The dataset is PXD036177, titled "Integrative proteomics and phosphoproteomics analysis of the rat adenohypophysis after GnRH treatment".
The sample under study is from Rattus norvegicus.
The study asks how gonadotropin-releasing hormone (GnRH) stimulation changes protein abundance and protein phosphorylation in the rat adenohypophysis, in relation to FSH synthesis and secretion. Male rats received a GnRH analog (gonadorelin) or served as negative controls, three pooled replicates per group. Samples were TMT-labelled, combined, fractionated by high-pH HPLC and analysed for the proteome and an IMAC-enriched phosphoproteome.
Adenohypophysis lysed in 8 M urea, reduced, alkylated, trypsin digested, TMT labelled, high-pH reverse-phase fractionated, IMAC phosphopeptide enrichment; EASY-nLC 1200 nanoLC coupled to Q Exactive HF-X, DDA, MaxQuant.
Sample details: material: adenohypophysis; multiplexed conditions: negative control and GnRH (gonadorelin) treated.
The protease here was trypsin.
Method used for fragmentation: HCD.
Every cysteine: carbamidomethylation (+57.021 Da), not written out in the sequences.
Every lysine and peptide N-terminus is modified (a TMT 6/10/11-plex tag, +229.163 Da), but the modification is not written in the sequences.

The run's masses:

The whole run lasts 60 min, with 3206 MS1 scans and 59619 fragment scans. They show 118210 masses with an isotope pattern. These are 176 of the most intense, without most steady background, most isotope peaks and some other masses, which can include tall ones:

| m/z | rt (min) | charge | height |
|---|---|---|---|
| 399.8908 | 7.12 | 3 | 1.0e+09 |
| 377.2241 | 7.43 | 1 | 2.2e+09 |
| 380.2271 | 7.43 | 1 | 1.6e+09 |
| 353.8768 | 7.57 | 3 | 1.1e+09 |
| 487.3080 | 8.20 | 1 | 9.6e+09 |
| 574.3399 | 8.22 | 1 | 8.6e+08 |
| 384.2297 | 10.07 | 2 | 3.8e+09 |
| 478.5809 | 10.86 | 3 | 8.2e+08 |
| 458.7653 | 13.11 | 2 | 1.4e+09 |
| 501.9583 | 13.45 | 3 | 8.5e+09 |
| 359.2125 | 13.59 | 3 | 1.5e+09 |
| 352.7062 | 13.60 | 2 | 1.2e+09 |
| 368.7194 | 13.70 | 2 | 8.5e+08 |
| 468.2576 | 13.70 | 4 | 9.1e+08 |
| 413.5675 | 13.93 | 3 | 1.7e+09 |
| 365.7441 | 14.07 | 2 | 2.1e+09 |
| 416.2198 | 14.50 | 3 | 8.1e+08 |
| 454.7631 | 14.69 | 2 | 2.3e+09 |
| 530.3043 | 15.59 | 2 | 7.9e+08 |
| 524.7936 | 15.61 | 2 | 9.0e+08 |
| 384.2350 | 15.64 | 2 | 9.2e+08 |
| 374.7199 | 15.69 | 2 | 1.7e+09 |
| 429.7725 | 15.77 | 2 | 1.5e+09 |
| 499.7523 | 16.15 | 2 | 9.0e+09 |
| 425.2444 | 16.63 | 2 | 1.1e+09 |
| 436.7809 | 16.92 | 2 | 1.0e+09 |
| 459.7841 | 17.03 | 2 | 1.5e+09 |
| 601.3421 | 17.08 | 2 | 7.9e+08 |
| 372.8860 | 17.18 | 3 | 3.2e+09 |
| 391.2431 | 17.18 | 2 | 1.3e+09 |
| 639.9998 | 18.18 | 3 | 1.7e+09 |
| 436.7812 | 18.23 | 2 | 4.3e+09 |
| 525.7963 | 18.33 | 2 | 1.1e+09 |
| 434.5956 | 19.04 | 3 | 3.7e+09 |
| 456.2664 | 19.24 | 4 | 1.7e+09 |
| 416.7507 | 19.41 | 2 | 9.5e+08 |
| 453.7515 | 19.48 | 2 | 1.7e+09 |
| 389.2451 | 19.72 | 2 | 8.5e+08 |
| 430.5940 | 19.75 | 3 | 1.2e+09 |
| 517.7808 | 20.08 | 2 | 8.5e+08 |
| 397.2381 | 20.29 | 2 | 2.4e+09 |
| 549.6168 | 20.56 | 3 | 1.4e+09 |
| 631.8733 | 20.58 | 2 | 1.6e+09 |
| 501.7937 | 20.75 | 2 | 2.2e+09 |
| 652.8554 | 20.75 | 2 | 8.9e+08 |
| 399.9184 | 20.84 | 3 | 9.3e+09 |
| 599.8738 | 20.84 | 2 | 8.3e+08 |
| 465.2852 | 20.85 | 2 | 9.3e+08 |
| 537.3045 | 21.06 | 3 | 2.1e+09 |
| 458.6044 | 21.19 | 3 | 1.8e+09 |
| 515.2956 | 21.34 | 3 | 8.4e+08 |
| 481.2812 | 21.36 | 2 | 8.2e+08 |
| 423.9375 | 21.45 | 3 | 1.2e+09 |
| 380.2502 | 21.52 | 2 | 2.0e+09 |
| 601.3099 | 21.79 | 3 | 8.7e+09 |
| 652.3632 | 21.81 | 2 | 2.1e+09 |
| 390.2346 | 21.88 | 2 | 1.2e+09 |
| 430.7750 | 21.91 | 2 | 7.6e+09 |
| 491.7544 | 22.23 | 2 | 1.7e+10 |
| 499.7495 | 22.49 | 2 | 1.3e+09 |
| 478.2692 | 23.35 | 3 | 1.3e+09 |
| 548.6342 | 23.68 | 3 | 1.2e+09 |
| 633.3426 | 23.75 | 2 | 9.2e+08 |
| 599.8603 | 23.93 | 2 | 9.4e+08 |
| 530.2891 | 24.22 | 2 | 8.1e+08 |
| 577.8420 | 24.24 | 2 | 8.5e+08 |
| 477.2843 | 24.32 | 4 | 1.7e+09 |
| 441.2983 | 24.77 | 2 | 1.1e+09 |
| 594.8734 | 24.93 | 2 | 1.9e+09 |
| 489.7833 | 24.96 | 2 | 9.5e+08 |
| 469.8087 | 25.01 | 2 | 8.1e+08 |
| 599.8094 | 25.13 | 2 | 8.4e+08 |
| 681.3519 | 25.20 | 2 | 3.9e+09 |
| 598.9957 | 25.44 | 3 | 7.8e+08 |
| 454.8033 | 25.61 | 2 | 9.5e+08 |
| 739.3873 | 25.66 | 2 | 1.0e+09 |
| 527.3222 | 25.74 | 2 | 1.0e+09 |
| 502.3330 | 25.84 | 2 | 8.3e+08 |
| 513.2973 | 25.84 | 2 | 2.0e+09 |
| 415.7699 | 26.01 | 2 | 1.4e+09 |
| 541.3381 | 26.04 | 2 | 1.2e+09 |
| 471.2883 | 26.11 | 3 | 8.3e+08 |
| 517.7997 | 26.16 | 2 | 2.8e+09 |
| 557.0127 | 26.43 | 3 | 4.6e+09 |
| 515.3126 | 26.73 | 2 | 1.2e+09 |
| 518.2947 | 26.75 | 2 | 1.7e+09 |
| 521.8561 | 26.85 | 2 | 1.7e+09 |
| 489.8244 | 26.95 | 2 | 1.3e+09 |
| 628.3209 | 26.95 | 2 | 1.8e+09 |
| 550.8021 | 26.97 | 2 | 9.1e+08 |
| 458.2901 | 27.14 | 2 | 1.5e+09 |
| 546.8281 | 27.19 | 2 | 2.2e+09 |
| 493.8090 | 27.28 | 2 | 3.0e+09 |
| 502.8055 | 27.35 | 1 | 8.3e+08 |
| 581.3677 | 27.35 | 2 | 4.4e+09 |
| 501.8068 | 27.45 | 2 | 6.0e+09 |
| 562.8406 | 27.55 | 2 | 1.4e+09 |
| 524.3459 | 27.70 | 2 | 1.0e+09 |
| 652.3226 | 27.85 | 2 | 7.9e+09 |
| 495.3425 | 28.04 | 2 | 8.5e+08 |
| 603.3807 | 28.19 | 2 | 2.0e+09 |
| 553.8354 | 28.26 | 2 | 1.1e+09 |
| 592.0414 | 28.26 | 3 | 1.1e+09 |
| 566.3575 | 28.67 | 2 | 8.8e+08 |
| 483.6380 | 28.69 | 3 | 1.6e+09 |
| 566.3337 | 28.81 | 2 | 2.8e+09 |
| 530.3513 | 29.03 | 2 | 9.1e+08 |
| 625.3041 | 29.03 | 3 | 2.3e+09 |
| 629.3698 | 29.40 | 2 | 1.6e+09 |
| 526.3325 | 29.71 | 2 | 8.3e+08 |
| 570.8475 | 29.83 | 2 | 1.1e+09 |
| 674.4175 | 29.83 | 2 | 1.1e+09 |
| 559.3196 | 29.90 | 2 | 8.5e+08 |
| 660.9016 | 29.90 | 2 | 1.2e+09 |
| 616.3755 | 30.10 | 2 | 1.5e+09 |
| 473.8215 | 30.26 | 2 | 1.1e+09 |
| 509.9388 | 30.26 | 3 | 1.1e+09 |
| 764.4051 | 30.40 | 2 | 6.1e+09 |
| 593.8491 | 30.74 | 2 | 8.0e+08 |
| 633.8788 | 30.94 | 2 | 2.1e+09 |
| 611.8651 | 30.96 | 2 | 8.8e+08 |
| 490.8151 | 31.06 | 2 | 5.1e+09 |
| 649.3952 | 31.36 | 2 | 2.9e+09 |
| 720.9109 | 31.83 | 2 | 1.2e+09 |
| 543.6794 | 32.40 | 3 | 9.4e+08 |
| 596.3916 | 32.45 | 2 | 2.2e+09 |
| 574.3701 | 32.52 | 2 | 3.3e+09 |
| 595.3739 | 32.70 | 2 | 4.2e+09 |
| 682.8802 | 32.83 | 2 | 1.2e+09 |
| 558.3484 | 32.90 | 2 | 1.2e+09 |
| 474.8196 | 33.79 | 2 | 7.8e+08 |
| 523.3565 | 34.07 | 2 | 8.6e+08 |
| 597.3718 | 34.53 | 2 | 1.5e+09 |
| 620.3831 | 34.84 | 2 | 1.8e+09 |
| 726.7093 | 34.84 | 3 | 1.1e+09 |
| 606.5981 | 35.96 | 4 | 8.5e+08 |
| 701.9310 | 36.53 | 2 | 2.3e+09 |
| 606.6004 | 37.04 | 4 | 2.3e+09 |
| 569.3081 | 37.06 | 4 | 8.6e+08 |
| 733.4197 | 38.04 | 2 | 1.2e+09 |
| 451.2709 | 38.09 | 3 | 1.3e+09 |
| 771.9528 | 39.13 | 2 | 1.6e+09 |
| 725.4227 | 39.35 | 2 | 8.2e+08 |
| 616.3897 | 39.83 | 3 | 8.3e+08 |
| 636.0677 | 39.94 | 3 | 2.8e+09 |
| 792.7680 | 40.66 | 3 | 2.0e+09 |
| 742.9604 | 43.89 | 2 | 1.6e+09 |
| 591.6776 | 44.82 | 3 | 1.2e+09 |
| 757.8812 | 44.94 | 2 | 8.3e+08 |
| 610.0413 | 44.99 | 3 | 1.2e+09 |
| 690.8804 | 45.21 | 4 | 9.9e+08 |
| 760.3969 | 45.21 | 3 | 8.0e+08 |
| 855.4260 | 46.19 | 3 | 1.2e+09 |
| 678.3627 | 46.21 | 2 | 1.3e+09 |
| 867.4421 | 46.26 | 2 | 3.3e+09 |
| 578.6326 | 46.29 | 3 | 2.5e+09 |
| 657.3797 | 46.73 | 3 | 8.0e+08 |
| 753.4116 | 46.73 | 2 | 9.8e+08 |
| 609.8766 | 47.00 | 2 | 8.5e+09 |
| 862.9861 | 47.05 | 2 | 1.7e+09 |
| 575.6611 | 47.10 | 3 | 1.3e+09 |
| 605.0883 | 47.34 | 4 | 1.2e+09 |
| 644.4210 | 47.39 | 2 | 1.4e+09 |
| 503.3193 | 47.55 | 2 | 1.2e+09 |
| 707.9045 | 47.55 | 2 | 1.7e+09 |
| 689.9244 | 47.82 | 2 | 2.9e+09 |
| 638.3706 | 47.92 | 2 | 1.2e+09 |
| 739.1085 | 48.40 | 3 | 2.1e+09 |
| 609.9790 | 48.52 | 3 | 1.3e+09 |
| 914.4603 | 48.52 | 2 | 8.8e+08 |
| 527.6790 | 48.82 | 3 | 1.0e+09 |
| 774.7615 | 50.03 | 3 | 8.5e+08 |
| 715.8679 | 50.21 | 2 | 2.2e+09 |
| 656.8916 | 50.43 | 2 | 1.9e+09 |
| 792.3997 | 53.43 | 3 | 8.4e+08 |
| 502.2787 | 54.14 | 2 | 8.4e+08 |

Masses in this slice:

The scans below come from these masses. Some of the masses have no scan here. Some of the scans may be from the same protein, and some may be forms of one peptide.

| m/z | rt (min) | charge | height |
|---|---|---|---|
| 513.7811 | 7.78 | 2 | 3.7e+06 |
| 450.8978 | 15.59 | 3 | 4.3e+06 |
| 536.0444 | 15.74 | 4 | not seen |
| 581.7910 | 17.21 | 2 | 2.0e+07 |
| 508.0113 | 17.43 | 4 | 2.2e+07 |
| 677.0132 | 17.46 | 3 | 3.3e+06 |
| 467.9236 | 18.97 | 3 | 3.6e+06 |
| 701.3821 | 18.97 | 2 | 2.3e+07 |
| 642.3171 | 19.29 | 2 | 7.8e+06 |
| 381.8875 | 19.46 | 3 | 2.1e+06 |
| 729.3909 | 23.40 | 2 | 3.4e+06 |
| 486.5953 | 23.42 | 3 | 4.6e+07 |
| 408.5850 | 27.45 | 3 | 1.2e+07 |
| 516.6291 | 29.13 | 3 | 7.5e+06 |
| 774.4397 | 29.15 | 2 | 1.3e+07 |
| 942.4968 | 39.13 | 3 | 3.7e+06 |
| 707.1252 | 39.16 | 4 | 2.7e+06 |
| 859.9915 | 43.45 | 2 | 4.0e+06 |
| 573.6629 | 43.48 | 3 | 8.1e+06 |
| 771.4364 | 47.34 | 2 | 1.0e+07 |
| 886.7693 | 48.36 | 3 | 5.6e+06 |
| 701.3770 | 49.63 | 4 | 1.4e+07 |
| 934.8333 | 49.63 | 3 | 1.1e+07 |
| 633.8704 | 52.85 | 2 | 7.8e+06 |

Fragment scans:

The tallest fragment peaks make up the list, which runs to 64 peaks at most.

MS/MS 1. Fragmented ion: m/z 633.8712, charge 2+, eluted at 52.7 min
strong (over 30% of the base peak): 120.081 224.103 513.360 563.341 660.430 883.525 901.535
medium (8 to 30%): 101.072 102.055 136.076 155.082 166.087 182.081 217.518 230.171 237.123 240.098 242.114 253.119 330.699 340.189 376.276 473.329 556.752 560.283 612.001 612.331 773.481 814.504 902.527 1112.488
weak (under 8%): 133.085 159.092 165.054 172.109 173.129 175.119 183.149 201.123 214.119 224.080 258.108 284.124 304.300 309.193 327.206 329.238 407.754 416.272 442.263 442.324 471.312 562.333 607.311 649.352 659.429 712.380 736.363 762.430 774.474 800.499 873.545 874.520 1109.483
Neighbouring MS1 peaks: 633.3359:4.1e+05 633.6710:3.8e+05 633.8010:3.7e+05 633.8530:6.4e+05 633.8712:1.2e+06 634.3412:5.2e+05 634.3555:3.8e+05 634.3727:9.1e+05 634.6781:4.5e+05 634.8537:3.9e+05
Ion assignments:
  660.430 b4
  120.081 immonium F
  224.103 int. PGS-H2O
  883.525 b7-H2O
  513.360 b3
  901.535 b7
  230.171 intact tag
  182.081 y1
  242.114 int. PGS
  253.119 y2
  136.076 immonium Y
  814.504 b6
  329.238 b1
  442.324 b2
  736.363 y7-H2O
  873.545 a7
  607.311 y6
Hits:
1. VIAFPGSLAY, probability 99%

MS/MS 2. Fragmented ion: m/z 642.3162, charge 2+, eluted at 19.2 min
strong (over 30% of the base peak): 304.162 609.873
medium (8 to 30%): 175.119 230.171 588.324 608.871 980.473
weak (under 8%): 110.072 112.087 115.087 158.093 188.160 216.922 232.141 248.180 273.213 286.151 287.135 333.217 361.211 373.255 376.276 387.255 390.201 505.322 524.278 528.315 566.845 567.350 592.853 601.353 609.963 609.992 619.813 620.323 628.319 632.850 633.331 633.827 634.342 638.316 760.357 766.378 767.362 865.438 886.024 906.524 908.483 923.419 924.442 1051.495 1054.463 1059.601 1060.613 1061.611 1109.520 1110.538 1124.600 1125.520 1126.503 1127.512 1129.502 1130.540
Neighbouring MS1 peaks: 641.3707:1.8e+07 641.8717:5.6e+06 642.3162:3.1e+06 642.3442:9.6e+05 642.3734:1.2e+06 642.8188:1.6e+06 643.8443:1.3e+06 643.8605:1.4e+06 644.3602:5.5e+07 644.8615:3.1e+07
Ion assignments:
  304.162 y2
  230.171 intact tag
  980.473 b7
  175.119 y1
  361.211 b1
  766.378 b5
  923.419 y8
  524.278 b2
  158.093 y1-NH3
  333.217 a1
  1109.520 b8
  112.087 immonium R-NH3
  865.438 b6
  638.316 b4
  287.135 y2-NH3
  760.357 y7
  286.151 y2-H2O
Hits:
1. MYGGQVDER, probability 99%

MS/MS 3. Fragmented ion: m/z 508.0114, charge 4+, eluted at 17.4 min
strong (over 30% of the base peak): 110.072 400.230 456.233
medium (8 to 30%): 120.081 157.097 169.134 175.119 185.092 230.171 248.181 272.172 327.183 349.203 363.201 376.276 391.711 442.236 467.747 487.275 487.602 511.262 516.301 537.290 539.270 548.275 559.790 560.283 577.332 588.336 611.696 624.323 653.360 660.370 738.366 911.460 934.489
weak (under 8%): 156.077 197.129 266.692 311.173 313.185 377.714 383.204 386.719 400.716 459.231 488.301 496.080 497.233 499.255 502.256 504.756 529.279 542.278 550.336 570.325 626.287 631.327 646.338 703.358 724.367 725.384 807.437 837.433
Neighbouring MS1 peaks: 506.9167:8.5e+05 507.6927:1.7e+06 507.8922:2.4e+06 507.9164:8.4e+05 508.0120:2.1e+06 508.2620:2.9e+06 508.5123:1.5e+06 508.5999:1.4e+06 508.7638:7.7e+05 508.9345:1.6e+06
Ion assignments:
  110.072 immonium H
  400.230 y3
  456.233 b6^2
  588.336 b3
  391.711 b5^2
  467.747 y8^2
  738.366 y6
  539.270 b8-H2O^2
  175.119 y1
  548.275 b8^2
  363.201 b4^2
  559.790 y10^2
  624.323 y5
  230.171 intact tag
  185.092 int. PS
  934.489 y8
  911.460 b6
  157.097 int. PS-CO
  537.290 y4
  169.134 int. PV-CO
  511.262 y9^2
  646.338 b10^2
  570.325 b3-H2O
  504.756 b7^2
  459.231 y8-NH3^2
  197.129 int. PV
  703.358 b11^2
  383.204 y3-NH3
  502.256 y9-H2O^2
  311.173 int. PVN
  837.433 y7
Hits:
1. WATHGEPSPVNSHPQR, probability 99%

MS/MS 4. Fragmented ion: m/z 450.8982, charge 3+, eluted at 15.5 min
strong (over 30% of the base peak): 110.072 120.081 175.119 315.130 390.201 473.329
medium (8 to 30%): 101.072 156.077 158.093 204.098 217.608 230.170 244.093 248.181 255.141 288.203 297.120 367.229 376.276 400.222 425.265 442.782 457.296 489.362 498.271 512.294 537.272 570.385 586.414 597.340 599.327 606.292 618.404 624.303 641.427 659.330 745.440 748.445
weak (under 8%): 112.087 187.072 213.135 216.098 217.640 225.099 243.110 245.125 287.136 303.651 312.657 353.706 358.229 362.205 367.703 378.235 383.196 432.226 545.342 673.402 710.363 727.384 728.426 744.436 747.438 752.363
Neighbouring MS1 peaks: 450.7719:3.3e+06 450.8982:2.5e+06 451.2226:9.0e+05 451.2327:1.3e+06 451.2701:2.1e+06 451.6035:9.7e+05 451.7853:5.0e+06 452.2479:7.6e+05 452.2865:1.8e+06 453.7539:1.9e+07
Ion assignments:
  110.072 immonium H
  175.119 y1
  120.081 immonium F
  390.201 b1
  599.327 y5
  230.170 intact tag
  537.272 b2
  101.072 immonium Q
  512.294 y4
  624.303 b3
  425.265 y3
  606.292 b3-H2O
  288.203 y2
  158.093 y1-NH3
  213.135 y3^2
  727.384 y6
  112.087 immonium R-NH3
  710.363 y6-NH3
  752.363 b4
  362.205 a1
Hits:
1. CFSQSSHLR, probability 99%

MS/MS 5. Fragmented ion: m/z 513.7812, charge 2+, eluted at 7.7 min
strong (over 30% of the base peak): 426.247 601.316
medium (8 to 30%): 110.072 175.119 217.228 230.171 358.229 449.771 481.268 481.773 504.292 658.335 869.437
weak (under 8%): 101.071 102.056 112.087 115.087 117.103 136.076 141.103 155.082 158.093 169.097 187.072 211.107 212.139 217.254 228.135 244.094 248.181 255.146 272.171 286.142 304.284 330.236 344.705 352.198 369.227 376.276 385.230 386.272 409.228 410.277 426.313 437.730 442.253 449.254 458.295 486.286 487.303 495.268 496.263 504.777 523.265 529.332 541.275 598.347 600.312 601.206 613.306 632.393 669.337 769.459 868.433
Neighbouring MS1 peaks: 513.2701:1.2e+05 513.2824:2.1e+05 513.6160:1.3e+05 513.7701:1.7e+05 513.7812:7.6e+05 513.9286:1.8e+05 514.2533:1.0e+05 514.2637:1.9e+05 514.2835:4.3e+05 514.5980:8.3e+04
Ion assignments: nothing assigned
Hits: none found

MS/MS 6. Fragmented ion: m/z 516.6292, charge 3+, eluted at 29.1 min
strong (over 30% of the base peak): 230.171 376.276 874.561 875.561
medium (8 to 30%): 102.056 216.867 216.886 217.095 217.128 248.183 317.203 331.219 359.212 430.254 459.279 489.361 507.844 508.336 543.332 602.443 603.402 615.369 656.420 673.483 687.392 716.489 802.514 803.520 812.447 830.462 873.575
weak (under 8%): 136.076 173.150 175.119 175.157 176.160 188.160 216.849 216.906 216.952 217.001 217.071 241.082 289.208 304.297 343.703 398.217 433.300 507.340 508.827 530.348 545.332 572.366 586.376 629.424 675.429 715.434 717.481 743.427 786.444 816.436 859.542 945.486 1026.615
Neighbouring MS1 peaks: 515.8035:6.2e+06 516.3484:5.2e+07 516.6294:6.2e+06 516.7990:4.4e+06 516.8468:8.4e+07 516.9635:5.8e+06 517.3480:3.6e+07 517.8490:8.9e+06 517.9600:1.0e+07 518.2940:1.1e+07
Ion assignments:
  230.171 intact tag
  376.276 y1
  489.361 y2
  603.402 y3
  459.279 b2
  102.056 immonium E
  687.392 b4
  331.219 b1
  816.436 b5
  945.486 b6
  586.376 y3-NH3
  572.366 b3
Hits:
1. TQLDEENLK, probability 99%

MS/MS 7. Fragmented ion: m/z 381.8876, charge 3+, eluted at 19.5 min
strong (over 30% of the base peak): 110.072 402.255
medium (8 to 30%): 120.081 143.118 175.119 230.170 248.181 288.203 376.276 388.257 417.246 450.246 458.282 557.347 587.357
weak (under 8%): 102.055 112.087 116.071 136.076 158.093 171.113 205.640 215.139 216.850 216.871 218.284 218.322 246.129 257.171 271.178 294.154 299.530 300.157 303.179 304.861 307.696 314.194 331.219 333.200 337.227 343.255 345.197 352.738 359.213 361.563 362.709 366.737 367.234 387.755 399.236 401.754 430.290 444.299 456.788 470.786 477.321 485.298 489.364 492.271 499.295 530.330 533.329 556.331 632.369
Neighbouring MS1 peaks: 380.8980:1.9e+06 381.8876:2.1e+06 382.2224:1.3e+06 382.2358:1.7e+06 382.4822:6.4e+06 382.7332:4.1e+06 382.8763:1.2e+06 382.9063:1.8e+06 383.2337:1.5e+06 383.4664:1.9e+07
Ion assignments:
  110.072 immonium H
  175.119 y1
  450.246 y3
  230.170 intact tag
  458.282 b2
  557.347 b3
  120.081 immonium F
  359.213 b1
  158.093 y1-NH3
  430.290 a2
  331.219 a1
  294.154 y4^2
  112.087 immonium R-NH3
  303.179 y2
  102.055 immonium E
Hits:
1. EVVHFQR, probability 80%
2. other, probability 20%

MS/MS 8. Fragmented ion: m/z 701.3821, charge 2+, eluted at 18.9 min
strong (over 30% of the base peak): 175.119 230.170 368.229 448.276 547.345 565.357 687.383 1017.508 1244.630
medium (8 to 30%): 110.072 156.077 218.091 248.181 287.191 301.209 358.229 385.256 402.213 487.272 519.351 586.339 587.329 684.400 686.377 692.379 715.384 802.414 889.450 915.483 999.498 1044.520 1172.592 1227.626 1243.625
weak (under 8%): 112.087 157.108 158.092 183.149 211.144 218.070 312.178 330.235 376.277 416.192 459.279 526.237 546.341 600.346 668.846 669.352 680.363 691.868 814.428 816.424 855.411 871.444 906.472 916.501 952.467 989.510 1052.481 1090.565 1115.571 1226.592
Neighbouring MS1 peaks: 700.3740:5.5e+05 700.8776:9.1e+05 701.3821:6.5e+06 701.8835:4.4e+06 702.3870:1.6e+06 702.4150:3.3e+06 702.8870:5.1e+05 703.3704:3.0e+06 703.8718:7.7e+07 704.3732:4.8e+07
Ion assignments:
  175.119 y1
  230.170 intact tag
  368.229 y3-NH3
  1017.508 b8
  687.383 y6
  692.379 parent-H2O^2
  715.384 b5
  487.272 b3
  915.483 y8
  385.256 y3
  586.339 b4
  999.498 b8-H2O
  802.414 b6
  358.229 b2
  1044.520 y9
  287.191 b1
  889.450 b7
  989.510 a8
  816.424 y7
  330.235 a2
  211.144 int. PL
  183.149 int. PL-CO
  158.092 y1-NH3
  459.279 a3
  1115.571 y10
  112.087 immonium R-NH3
  871.444 b7-H2O
  600.346 y5
  157.108 y1-H2O
Hits:
1. GAEVESSQPLR, probability 99%

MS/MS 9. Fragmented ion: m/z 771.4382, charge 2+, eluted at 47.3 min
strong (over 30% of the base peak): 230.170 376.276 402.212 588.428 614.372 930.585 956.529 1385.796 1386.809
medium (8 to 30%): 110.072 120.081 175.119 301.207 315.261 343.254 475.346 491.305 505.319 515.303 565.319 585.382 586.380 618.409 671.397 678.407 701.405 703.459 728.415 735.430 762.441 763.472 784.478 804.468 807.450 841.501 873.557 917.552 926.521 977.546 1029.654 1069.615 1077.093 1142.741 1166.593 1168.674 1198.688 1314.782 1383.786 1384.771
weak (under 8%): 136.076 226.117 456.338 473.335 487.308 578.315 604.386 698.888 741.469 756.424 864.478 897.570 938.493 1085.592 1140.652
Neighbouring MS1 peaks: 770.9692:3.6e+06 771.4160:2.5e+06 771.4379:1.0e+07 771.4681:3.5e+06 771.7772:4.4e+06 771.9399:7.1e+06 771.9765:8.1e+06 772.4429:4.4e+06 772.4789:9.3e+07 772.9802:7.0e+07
Ion assignments:
  376.276 y1
  230.170 intact tag
  1166.593 b8
  762.441 parent-H2O^2
  301.207 b1
  807.450 b5
  586.380 y3-H2O
  977.546 y6
  565.319 b3
  491.305 y2
  678.407 b4
  735.430 y4
  938.493 b6
  864.478 y5
  136.076 immonium Y
  604.386 y3
Hits:
1. ATYLEMLDK, probability 99%

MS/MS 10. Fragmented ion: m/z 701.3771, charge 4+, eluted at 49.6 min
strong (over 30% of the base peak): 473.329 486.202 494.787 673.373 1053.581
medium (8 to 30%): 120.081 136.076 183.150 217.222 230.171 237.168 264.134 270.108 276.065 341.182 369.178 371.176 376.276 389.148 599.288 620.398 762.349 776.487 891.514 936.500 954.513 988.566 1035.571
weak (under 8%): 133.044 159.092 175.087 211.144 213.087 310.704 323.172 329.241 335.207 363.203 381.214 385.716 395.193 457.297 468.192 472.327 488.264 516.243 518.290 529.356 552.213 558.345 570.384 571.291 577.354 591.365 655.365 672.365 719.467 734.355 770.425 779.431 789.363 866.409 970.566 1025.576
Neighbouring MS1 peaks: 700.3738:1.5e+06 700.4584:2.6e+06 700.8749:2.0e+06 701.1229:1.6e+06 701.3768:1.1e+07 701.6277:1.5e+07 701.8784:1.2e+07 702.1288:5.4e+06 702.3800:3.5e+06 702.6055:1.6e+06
Ion assignments:
  673.373 b4
  473.329 y2
  494.787 y7^2
  486.202 int. PICD
  1053.581 b8
  988.566 y7
  120.081 immonium F
  620.398 y3
  376.276 y1
  136.076 immonium Y
  237.168 y2^2
  936.500 b7-H2O
  776.487 y5
  389.148 int. ICD
  230.171 intact tag
  762.349 int. PICDLY
  599.288 int. PICDL
  954.513 b7
  183.150 int. PI-CO
  270.108 int. PN(+0.98)G
  891.514 y6
  1035.571 b8-H2O
  369.178 int. PN(+0.98)GV
  276.065 int. CD
  371.176 int. PIC
  211.144 int. PI
  770.425 b5
  516.243 int. PN(+0.98)GVF
  457.297 b2
  558.345 b3
  310.704 y3^2
  213.087 int. DP
  329.241 b1
  552.213 int. CDLY
  133.044 immonium C(cam)
  719.467 y4
  381.214 int. PPSV
  655.365 b4-H2O
Hits:
1. VQTDPPSVPICDLYPN(+0.98)GVFPK, probability 99%

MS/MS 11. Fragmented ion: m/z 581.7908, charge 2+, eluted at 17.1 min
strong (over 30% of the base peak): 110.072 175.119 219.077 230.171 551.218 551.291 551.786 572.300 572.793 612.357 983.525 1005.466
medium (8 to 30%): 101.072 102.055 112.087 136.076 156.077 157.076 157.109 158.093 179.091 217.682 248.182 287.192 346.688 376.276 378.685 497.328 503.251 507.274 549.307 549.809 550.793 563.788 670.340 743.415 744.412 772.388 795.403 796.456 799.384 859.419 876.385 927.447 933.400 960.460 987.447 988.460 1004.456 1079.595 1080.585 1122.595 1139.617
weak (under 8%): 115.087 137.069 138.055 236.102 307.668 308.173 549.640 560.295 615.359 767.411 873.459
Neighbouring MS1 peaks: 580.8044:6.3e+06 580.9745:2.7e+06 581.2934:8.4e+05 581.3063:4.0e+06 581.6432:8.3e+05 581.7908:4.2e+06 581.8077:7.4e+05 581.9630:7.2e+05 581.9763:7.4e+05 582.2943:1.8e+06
Ion assignments:
  175.119 y1
  612.357 b4
  230.171 intact tag
  988.460 b7
  287.192 b1
  112.087 immonium R-NH3
  157.109 y1-H2O
  158.093 y1-NH3
  102.055 immonium E
  876.385 y7
  859.419 b6
  497.328 b3
  772.388 b5
Hits:
1. GPLDCSER, probability 99%

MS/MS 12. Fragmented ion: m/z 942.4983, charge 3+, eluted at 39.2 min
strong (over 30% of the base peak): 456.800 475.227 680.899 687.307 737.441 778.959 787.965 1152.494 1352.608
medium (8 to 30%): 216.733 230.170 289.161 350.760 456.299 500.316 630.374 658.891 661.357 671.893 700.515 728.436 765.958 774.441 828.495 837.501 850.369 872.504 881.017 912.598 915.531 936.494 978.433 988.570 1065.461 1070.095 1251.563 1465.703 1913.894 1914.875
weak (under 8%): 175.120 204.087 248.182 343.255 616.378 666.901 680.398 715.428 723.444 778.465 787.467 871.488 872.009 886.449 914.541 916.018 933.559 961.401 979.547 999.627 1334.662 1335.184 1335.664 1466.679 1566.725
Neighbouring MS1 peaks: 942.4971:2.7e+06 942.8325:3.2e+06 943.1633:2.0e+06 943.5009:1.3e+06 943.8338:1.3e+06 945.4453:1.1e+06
Ion assignments:
  456.800 b4^2
  1152.494 y11
  680.899 b8^2
  778.959 b10-H2O^2
  687.307 y7
  787.965 b10^2
  475.227 y5
  737.441 b9^2
  1352.608 y13
  850.369 y8
  828.495 b11-H2O^2
  1251.563 y12
  1065.461 y10
  630.374 b7^2
  728.436 b9-H2O^2
  671.893 b8-H2O^2
  912.598 b4
  881.017 b12^2
  289.161 y3
  500.316 b5^2
  837.501 b11^2
  230.170 intact tag
  915.531 b13-H2O^2
  1913.894 y18
  350.760 b2^2
  978.433 y9
  988.570 b14^2
  1070.095 b15^2
  700.515 b2
  936.494 parent-H2O^3
  1465.703 y14
  872.504 b12-NH3^2
  979.547 b14-H2O^2
  343.255 b1
  872.009 b12-H2O^2
  999.627 b5
  961.401 y9-NH3
  916.018 b13-NH3^2
  175.120 y1
Hits:
1. LKPDSPYTITVSSQYPDGEGGR, probability 99%

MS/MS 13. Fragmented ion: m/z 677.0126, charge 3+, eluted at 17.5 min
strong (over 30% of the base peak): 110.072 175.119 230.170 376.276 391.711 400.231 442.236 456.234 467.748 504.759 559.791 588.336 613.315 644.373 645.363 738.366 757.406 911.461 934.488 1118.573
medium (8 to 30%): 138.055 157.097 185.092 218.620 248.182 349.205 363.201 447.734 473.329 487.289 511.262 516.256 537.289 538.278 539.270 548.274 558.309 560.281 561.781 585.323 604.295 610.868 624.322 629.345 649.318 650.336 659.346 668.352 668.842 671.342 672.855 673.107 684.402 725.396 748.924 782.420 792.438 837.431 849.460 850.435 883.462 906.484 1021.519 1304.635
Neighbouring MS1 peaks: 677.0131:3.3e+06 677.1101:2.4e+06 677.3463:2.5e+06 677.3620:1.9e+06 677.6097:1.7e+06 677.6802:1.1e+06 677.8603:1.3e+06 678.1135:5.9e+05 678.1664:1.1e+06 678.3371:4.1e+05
The same neutral mass as scan 3, in a different charge state and at about the same time. Recurring here: that scan's y4, y5, y6, y7, y8, y8^2, y9^2 and y10^2.
Ion assignments:
  110.072 immonium H
  456.234 b6^2
  1118.573 y10
  934.488 y8
  911.461 b6
  391.711 b5^2
  467.748 y8^2
  588.336 b3
  504.759 b7^2
  230.170 intact tag
  400.231 y3
  738.366 y6
  559.791 y10^2
  175.119 y1
  363.201 b4^2
  1021.519 y9
  539.270 b8-H2O^2
  725.396 b4
  883.462 a6
  548.274 b8^2
  624.322 y5
  782.420 b5
  185.092 int. PS
  537.289 y4
  487.289 b2
  671.342 parent-NH3^3
  1304.635 y12
  837.431 y7
  157.097 int. PS-CO
  511.262 y9^2
Hits:
1. WATHGEPSPVNSHPQR, probability 99%

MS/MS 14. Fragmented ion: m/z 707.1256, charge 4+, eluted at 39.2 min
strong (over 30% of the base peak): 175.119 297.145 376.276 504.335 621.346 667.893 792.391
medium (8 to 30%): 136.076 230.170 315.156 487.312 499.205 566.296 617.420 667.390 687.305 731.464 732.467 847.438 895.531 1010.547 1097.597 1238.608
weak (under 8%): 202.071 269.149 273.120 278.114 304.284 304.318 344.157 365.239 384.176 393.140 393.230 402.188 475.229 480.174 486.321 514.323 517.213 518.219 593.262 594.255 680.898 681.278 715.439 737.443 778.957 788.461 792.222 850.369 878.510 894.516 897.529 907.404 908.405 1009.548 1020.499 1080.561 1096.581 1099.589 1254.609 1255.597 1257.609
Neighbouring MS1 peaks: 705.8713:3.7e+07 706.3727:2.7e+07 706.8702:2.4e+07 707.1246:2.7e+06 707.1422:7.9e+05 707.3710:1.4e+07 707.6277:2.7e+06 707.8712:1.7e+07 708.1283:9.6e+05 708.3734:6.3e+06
The same neutral mass as scan 12, in a different charge state and at about the same time. Recurring here: scan 12's b8^2, b9^2, y1, y5, y7 and y8.
Ion assignments:
  175.119 y1
  136.076 immonium Y
  230.170 intact tag
  687.305 y7
  778.957 b10-H2O^2
  680.898 b8^2
  475.229 y5
  850.369 y8
  737.443 b9^2
  344.157 y7^2
Hits:
1. LKPDSPYTITVSSQYPDGEGGR, probability 90%

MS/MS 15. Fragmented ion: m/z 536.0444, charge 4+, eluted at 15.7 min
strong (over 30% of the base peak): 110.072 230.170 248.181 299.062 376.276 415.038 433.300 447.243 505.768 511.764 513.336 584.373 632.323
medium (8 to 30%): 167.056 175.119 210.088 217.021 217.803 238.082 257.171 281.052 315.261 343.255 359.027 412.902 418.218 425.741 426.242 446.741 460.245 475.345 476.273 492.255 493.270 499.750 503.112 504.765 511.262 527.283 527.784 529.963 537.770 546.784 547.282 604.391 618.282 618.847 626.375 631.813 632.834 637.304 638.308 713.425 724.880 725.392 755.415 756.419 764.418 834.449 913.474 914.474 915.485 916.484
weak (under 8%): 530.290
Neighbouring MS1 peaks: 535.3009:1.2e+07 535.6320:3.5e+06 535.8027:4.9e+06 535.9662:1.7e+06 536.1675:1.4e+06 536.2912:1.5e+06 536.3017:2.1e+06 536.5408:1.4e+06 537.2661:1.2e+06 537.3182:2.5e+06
Ion assignments: nothing assigned
Hits: unknown

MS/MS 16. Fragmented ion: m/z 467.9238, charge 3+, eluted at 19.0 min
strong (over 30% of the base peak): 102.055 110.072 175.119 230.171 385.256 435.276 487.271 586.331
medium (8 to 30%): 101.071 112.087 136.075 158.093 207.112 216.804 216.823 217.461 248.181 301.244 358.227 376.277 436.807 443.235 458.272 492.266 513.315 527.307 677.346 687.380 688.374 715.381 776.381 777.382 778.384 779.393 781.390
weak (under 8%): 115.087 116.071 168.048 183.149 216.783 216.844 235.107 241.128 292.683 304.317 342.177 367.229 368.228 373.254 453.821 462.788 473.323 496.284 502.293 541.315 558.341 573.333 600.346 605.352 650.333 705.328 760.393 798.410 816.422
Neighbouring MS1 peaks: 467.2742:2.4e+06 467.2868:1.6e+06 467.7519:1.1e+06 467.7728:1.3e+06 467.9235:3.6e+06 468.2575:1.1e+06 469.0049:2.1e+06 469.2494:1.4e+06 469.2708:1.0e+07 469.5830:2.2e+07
Same neutral mass as scan 8, in a different charge state and at about the same time. Recurring here: that scan's b3, b4, b5, y1, y3, y5, y6 and y7.
Ion assignments:
  175.119 y1
  487.271 b3
  230.171 intact tag
  102.055 immonium E
  385.256 y3
  586.331 b4
  687.380 y6
  715.381 b5
  158.093 y1-NH3
  513.315 y4
  112.087 immonium R-NH3
  101.071 immonium Q
  358.227 b2
  368.228 y3-NH3
  600.346 y5
  816.422 y7
  496.284 y4-NH3
  558.341 a4
  798.410 y7-H2O
Hits:
1. GAEVESSQPLR, probability 99%

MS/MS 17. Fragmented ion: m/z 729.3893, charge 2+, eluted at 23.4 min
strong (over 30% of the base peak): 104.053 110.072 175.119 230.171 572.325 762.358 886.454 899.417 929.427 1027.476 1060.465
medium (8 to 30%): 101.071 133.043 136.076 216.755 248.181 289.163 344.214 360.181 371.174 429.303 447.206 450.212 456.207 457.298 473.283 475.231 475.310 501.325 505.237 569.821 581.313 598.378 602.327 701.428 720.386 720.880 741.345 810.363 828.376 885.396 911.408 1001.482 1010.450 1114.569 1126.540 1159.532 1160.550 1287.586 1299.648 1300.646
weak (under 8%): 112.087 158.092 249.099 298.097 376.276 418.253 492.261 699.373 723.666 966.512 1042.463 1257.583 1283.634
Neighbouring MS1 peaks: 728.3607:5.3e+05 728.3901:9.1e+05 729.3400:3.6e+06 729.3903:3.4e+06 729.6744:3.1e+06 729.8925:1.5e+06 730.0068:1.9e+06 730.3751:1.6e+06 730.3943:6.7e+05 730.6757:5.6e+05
Ion assignments:
  572.325 b3
  886.454 y8
  110.072 immonium H
  230.171 intact tag
  175.119 y1
  720.880 parent-NH3^2
  344.214 b1
  1001.482 y9
  720.386 parent-H2O^2
  457.298 b2
  475.231 y4-NH3
  136.076 immonium Y
  429.303 a2
  1114.569 y10
  112.087 immonium R-NH3
  492.261 y4
  158.092 y1-NH3
Hits:
1. NLN(+0.98)GHSIGPYR, probability 99%

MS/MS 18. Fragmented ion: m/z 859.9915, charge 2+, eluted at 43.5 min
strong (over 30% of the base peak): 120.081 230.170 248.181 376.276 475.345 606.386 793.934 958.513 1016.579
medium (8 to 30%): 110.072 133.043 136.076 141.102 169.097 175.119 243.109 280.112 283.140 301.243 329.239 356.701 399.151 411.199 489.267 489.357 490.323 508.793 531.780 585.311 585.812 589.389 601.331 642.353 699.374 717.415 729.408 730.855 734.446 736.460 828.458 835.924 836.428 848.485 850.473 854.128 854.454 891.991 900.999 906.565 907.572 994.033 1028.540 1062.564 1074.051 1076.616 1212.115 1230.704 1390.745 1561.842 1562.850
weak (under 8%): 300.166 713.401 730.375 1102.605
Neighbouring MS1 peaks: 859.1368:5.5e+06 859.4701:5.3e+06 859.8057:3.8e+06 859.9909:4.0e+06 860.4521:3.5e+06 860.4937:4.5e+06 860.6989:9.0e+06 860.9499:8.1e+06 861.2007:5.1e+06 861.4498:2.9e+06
Ion assignments:
  376.276 y1
  230.170 intact tag
  489.267 b2
  329.239 b1
  133.043 immonium C(cam)
  1230.704 y10
  301.243 a1
  1390.745 y11
  489.357 y2
Hits:
1. VCPAGTAACLLK, probability 90%

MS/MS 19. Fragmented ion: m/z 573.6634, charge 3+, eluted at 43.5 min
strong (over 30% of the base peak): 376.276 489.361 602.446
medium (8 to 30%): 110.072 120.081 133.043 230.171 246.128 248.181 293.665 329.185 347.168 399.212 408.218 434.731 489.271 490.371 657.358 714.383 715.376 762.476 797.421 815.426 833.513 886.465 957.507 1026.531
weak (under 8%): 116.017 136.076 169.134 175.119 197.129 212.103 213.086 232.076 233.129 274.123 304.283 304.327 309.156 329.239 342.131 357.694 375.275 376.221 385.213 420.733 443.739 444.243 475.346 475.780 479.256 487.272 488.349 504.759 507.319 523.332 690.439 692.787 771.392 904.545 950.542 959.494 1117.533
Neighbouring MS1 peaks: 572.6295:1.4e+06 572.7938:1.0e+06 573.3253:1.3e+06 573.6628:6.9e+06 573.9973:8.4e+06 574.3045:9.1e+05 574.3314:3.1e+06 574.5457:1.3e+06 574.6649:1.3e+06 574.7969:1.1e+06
Same neutral mass as scan 18, in a different charge state and at about the same time. Recurring here: that scan's b1, b2, y1 and y2.
Ion assignments:
  376.276 y1
  489.361 y2
  602.446 y3
  762.476 y4
  133.043 immonium C(cam)
  230.171 intact tag
  489.271 b2
  957.507 b8
  797.421 b6-H2O
  714.383 b5
  886.465 b7
  815.426 b6
  657.358 b4
  246.128 int. CL-CO
  833.513 y5
  232.076 int. AC
  329.239 b1
  1117.533 b9
  274.123 int. CL
  904.545 y6
Hits:
1. VCPAGTAACLLK, probability 99%

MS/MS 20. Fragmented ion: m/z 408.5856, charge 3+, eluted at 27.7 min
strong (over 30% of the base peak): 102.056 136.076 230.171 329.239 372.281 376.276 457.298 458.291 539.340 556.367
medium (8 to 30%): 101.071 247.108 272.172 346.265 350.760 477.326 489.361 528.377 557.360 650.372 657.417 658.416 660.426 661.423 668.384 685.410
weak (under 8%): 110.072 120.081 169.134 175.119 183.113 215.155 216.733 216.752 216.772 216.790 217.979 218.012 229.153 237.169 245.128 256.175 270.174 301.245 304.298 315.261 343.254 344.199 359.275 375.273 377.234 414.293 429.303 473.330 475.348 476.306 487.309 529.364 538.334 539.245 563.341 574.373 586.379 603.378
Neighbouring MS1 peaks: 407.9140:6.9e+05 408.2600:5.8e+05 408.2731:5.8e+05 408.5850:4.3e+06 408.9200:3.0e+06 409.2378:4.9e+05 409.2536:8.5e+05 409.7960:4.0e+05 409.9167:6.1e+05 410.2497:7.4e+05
Ion assignments:
  376.276 y1
  230.171 intact tag
  556.367 y3-H2O
  458.291 b2-H2O
  650.372 b4
  557.360 y3-NH3
  477.326 y2
  563.341 b3
  574.373 y3
  476.306 b2
  120.081 immonium F
  377.234 b1
Hits:
1. FVSSPTK, probability 98%

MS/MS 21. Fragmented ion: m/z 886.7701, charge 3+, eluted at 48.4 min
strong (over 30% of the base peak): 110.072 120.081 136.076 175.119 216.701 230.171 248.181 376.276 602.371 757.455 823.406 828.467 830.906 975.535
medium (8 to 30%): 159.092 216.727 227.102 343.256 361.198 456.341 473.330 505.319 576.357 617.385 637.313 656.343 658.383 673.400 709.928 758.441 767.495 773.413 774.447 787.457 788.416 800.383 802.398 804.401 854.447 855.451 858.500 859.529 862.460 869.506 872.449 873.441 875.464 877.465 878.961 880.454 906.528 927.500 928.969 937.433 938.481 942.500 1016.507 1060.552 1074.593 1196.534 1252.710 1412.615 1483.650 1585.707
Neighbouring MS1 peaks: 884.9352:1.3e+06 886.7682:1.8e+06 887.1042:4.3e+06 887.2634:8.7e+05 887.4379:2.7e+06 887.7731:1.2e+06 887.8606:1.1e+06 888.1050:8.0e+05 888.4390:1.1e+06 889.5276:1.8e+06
Ion assignments:
  120.081 immonium F
  230.171 intact tag
  602.371 b4
  828.467 b6
  110.072 immonium H
  975.535 b7
  175.119 y1
  136.076 immonium Y
  1074.593 b8
  361.198 y2
  937.433 y6
  1196.534 y8
  1412.615 y10
  637.313 y4
  159.092 immonium W
  800.383 y5
  473.330 a3
  1483.650 y11
Hits:
1. TLGTPEFVTATDCVHYFEWR, probability 98%

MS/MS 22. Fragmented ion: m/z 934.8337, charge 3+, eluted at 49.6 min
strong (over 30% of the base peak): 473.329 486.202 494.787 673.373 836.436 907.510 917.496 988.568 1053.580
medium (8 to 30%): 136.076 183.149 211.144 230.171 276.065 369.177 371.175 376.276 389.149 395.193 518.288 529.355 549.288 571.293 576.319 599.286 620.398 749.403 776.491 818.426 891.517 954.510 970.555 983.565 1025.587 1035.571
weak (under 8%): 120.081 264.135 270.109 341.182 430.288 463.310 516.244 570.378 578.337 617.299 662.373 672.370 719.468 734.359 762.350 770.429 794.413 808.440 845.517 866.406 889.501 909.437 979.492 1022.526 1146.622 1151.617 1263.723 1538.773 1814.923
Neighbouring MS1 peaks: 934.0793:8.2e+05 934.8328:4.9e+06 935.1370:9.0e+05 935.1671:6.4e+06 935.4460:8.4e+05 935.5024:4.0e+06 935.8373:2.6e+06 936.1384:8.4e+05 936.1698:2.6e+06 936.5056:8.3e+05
The same neutral mass as scan 10, at another charge and at about the same time. Recurring here: that scan's y1, y2, y3, y4, y5, y6, y7 and y7^2.
Ion assignments:
  988.568 y7
  673.373 b4
  1053.580 b8
  486.202 int. PICD
  494.787 y7^2
  473.329 y2
  776.491 y5
  620.398 y3
  818.426 y12-NH3^2
  1035.571 b8-H2O
  376.276 y1
  891.517 y6
  599.286 int. PICDL
  389.149 int. ICD
  954.510 b7
  183.149 int. PI-CO
  230.171 intact tag
  211.144 int. PI
  136.076 immonium Y
  371.175 int. PIC
  276.065 int. CD
  576.319 y8^2
  369.177 int. PN(+0.98)GV
  1025.587 a8
  1263.723 b10
  516.244 int. PN(+0.98)GVF
  120.081 immonium F
  719.468 y4
  762.350 int. PICDLY
  770.429 b5
  270.109 int. PN(+0.98)G
  1814.923 b14
  1538.773 b12
Hits:
1. VQTDPPSVPICDLYPN(+0.98)GVFPK, probability 98%

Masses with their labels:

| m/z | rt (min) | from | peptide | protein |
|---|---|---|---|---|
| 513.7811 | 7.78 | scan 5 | unknown | - |
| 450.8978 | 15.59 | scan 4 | CFSQSSHLR | Znf22 |
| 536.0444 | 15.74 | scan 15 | unknown | - |
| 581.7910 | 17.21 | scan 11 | GPLDCSER | Igf2r |
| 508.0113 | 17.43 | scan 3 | WATHGEPSPVNSHPQR | Gfpt1 |
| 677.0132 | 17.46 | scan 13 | WATHGEPSPVNSHPQR | Gfpt1 |
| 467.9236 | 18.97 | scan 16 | GAEVESSQPLR | Igf2r |
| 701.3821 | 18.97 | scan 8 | GAEVESSQPLR | Igf2r |
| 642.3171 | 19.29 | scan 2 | MYGGQVDER | Sik3 |
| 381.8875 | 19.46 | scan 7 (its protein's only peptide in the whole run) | EVVHFQR (uncertain) | Thap1, if the peptide is right (rests on one peptide) |
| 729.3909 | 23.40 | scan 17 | NLN(+0.98)GHSIGPYR | Metap2 |
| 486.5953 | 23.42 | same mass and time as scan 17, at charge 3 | NLN(+0.98)GHSIGPYR | Metap2 |
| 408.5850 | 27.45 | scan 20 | FVSSPTK | Igf2r |
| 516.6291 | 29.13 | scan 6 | TQLDEENLK | Sik3 |
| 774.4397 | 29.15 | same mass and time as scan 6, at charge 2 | TQLDEENLK | Sik3 |
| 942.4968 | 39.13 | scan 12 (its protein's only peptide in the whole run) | LKPDSPYTITVSSQYPDGEGGR | Col12a1 (rests on one peptide) |
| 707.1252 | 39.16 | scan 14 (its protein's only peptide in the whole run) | LKPDSPYTITVSSQYPDGEGGR | Col12a1 (rests on one peptide) |
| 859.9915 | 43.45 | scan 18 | VCPAGTAACLLK | Igf2r |
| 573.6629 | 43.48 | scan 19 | VCPAGTAACLLK | Igf2r |
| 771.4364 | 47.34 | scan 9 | ATYLEMLDK | Mon2 |
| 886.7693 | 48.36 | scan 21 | TLGTPEFVTATDCVHYFEWR | Igf2r |
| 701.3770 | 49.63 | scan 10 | VQTDPPSVPICDLYPN(+0.98)GVFPK | Metap2 |
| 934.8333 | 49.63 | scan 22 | VQTDPPSVPICDLYPN(+0.98)GVFPK | Metap2 |
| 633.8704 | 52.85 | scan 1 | VIAFPGSLAY | Fcsk |

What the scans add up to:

- Scans 2 and 6: 2 peptides of Serine/threonine-protein kinase SIK3 (Sik3, M0RD40). These scans cover residues 100-108 and 709-717 of its 1369 residues.
- Scans 8, 11, 16, 18, 19, 20 and 21: 5 peptides of Cation-independent mannose-6-phosphate receptor (Igf2r, G3V824). These scans cover residues 130-149, 220-231, 544-550, 2026-2033 and 2416-2426 of its 2481 residues.
- Scans 10, 17 and 22: 2 peptides of Methionine aminopeptidase 2 (Metap2, P38062). These scans cover residues 111-131 and 327-337 of its 478 residues.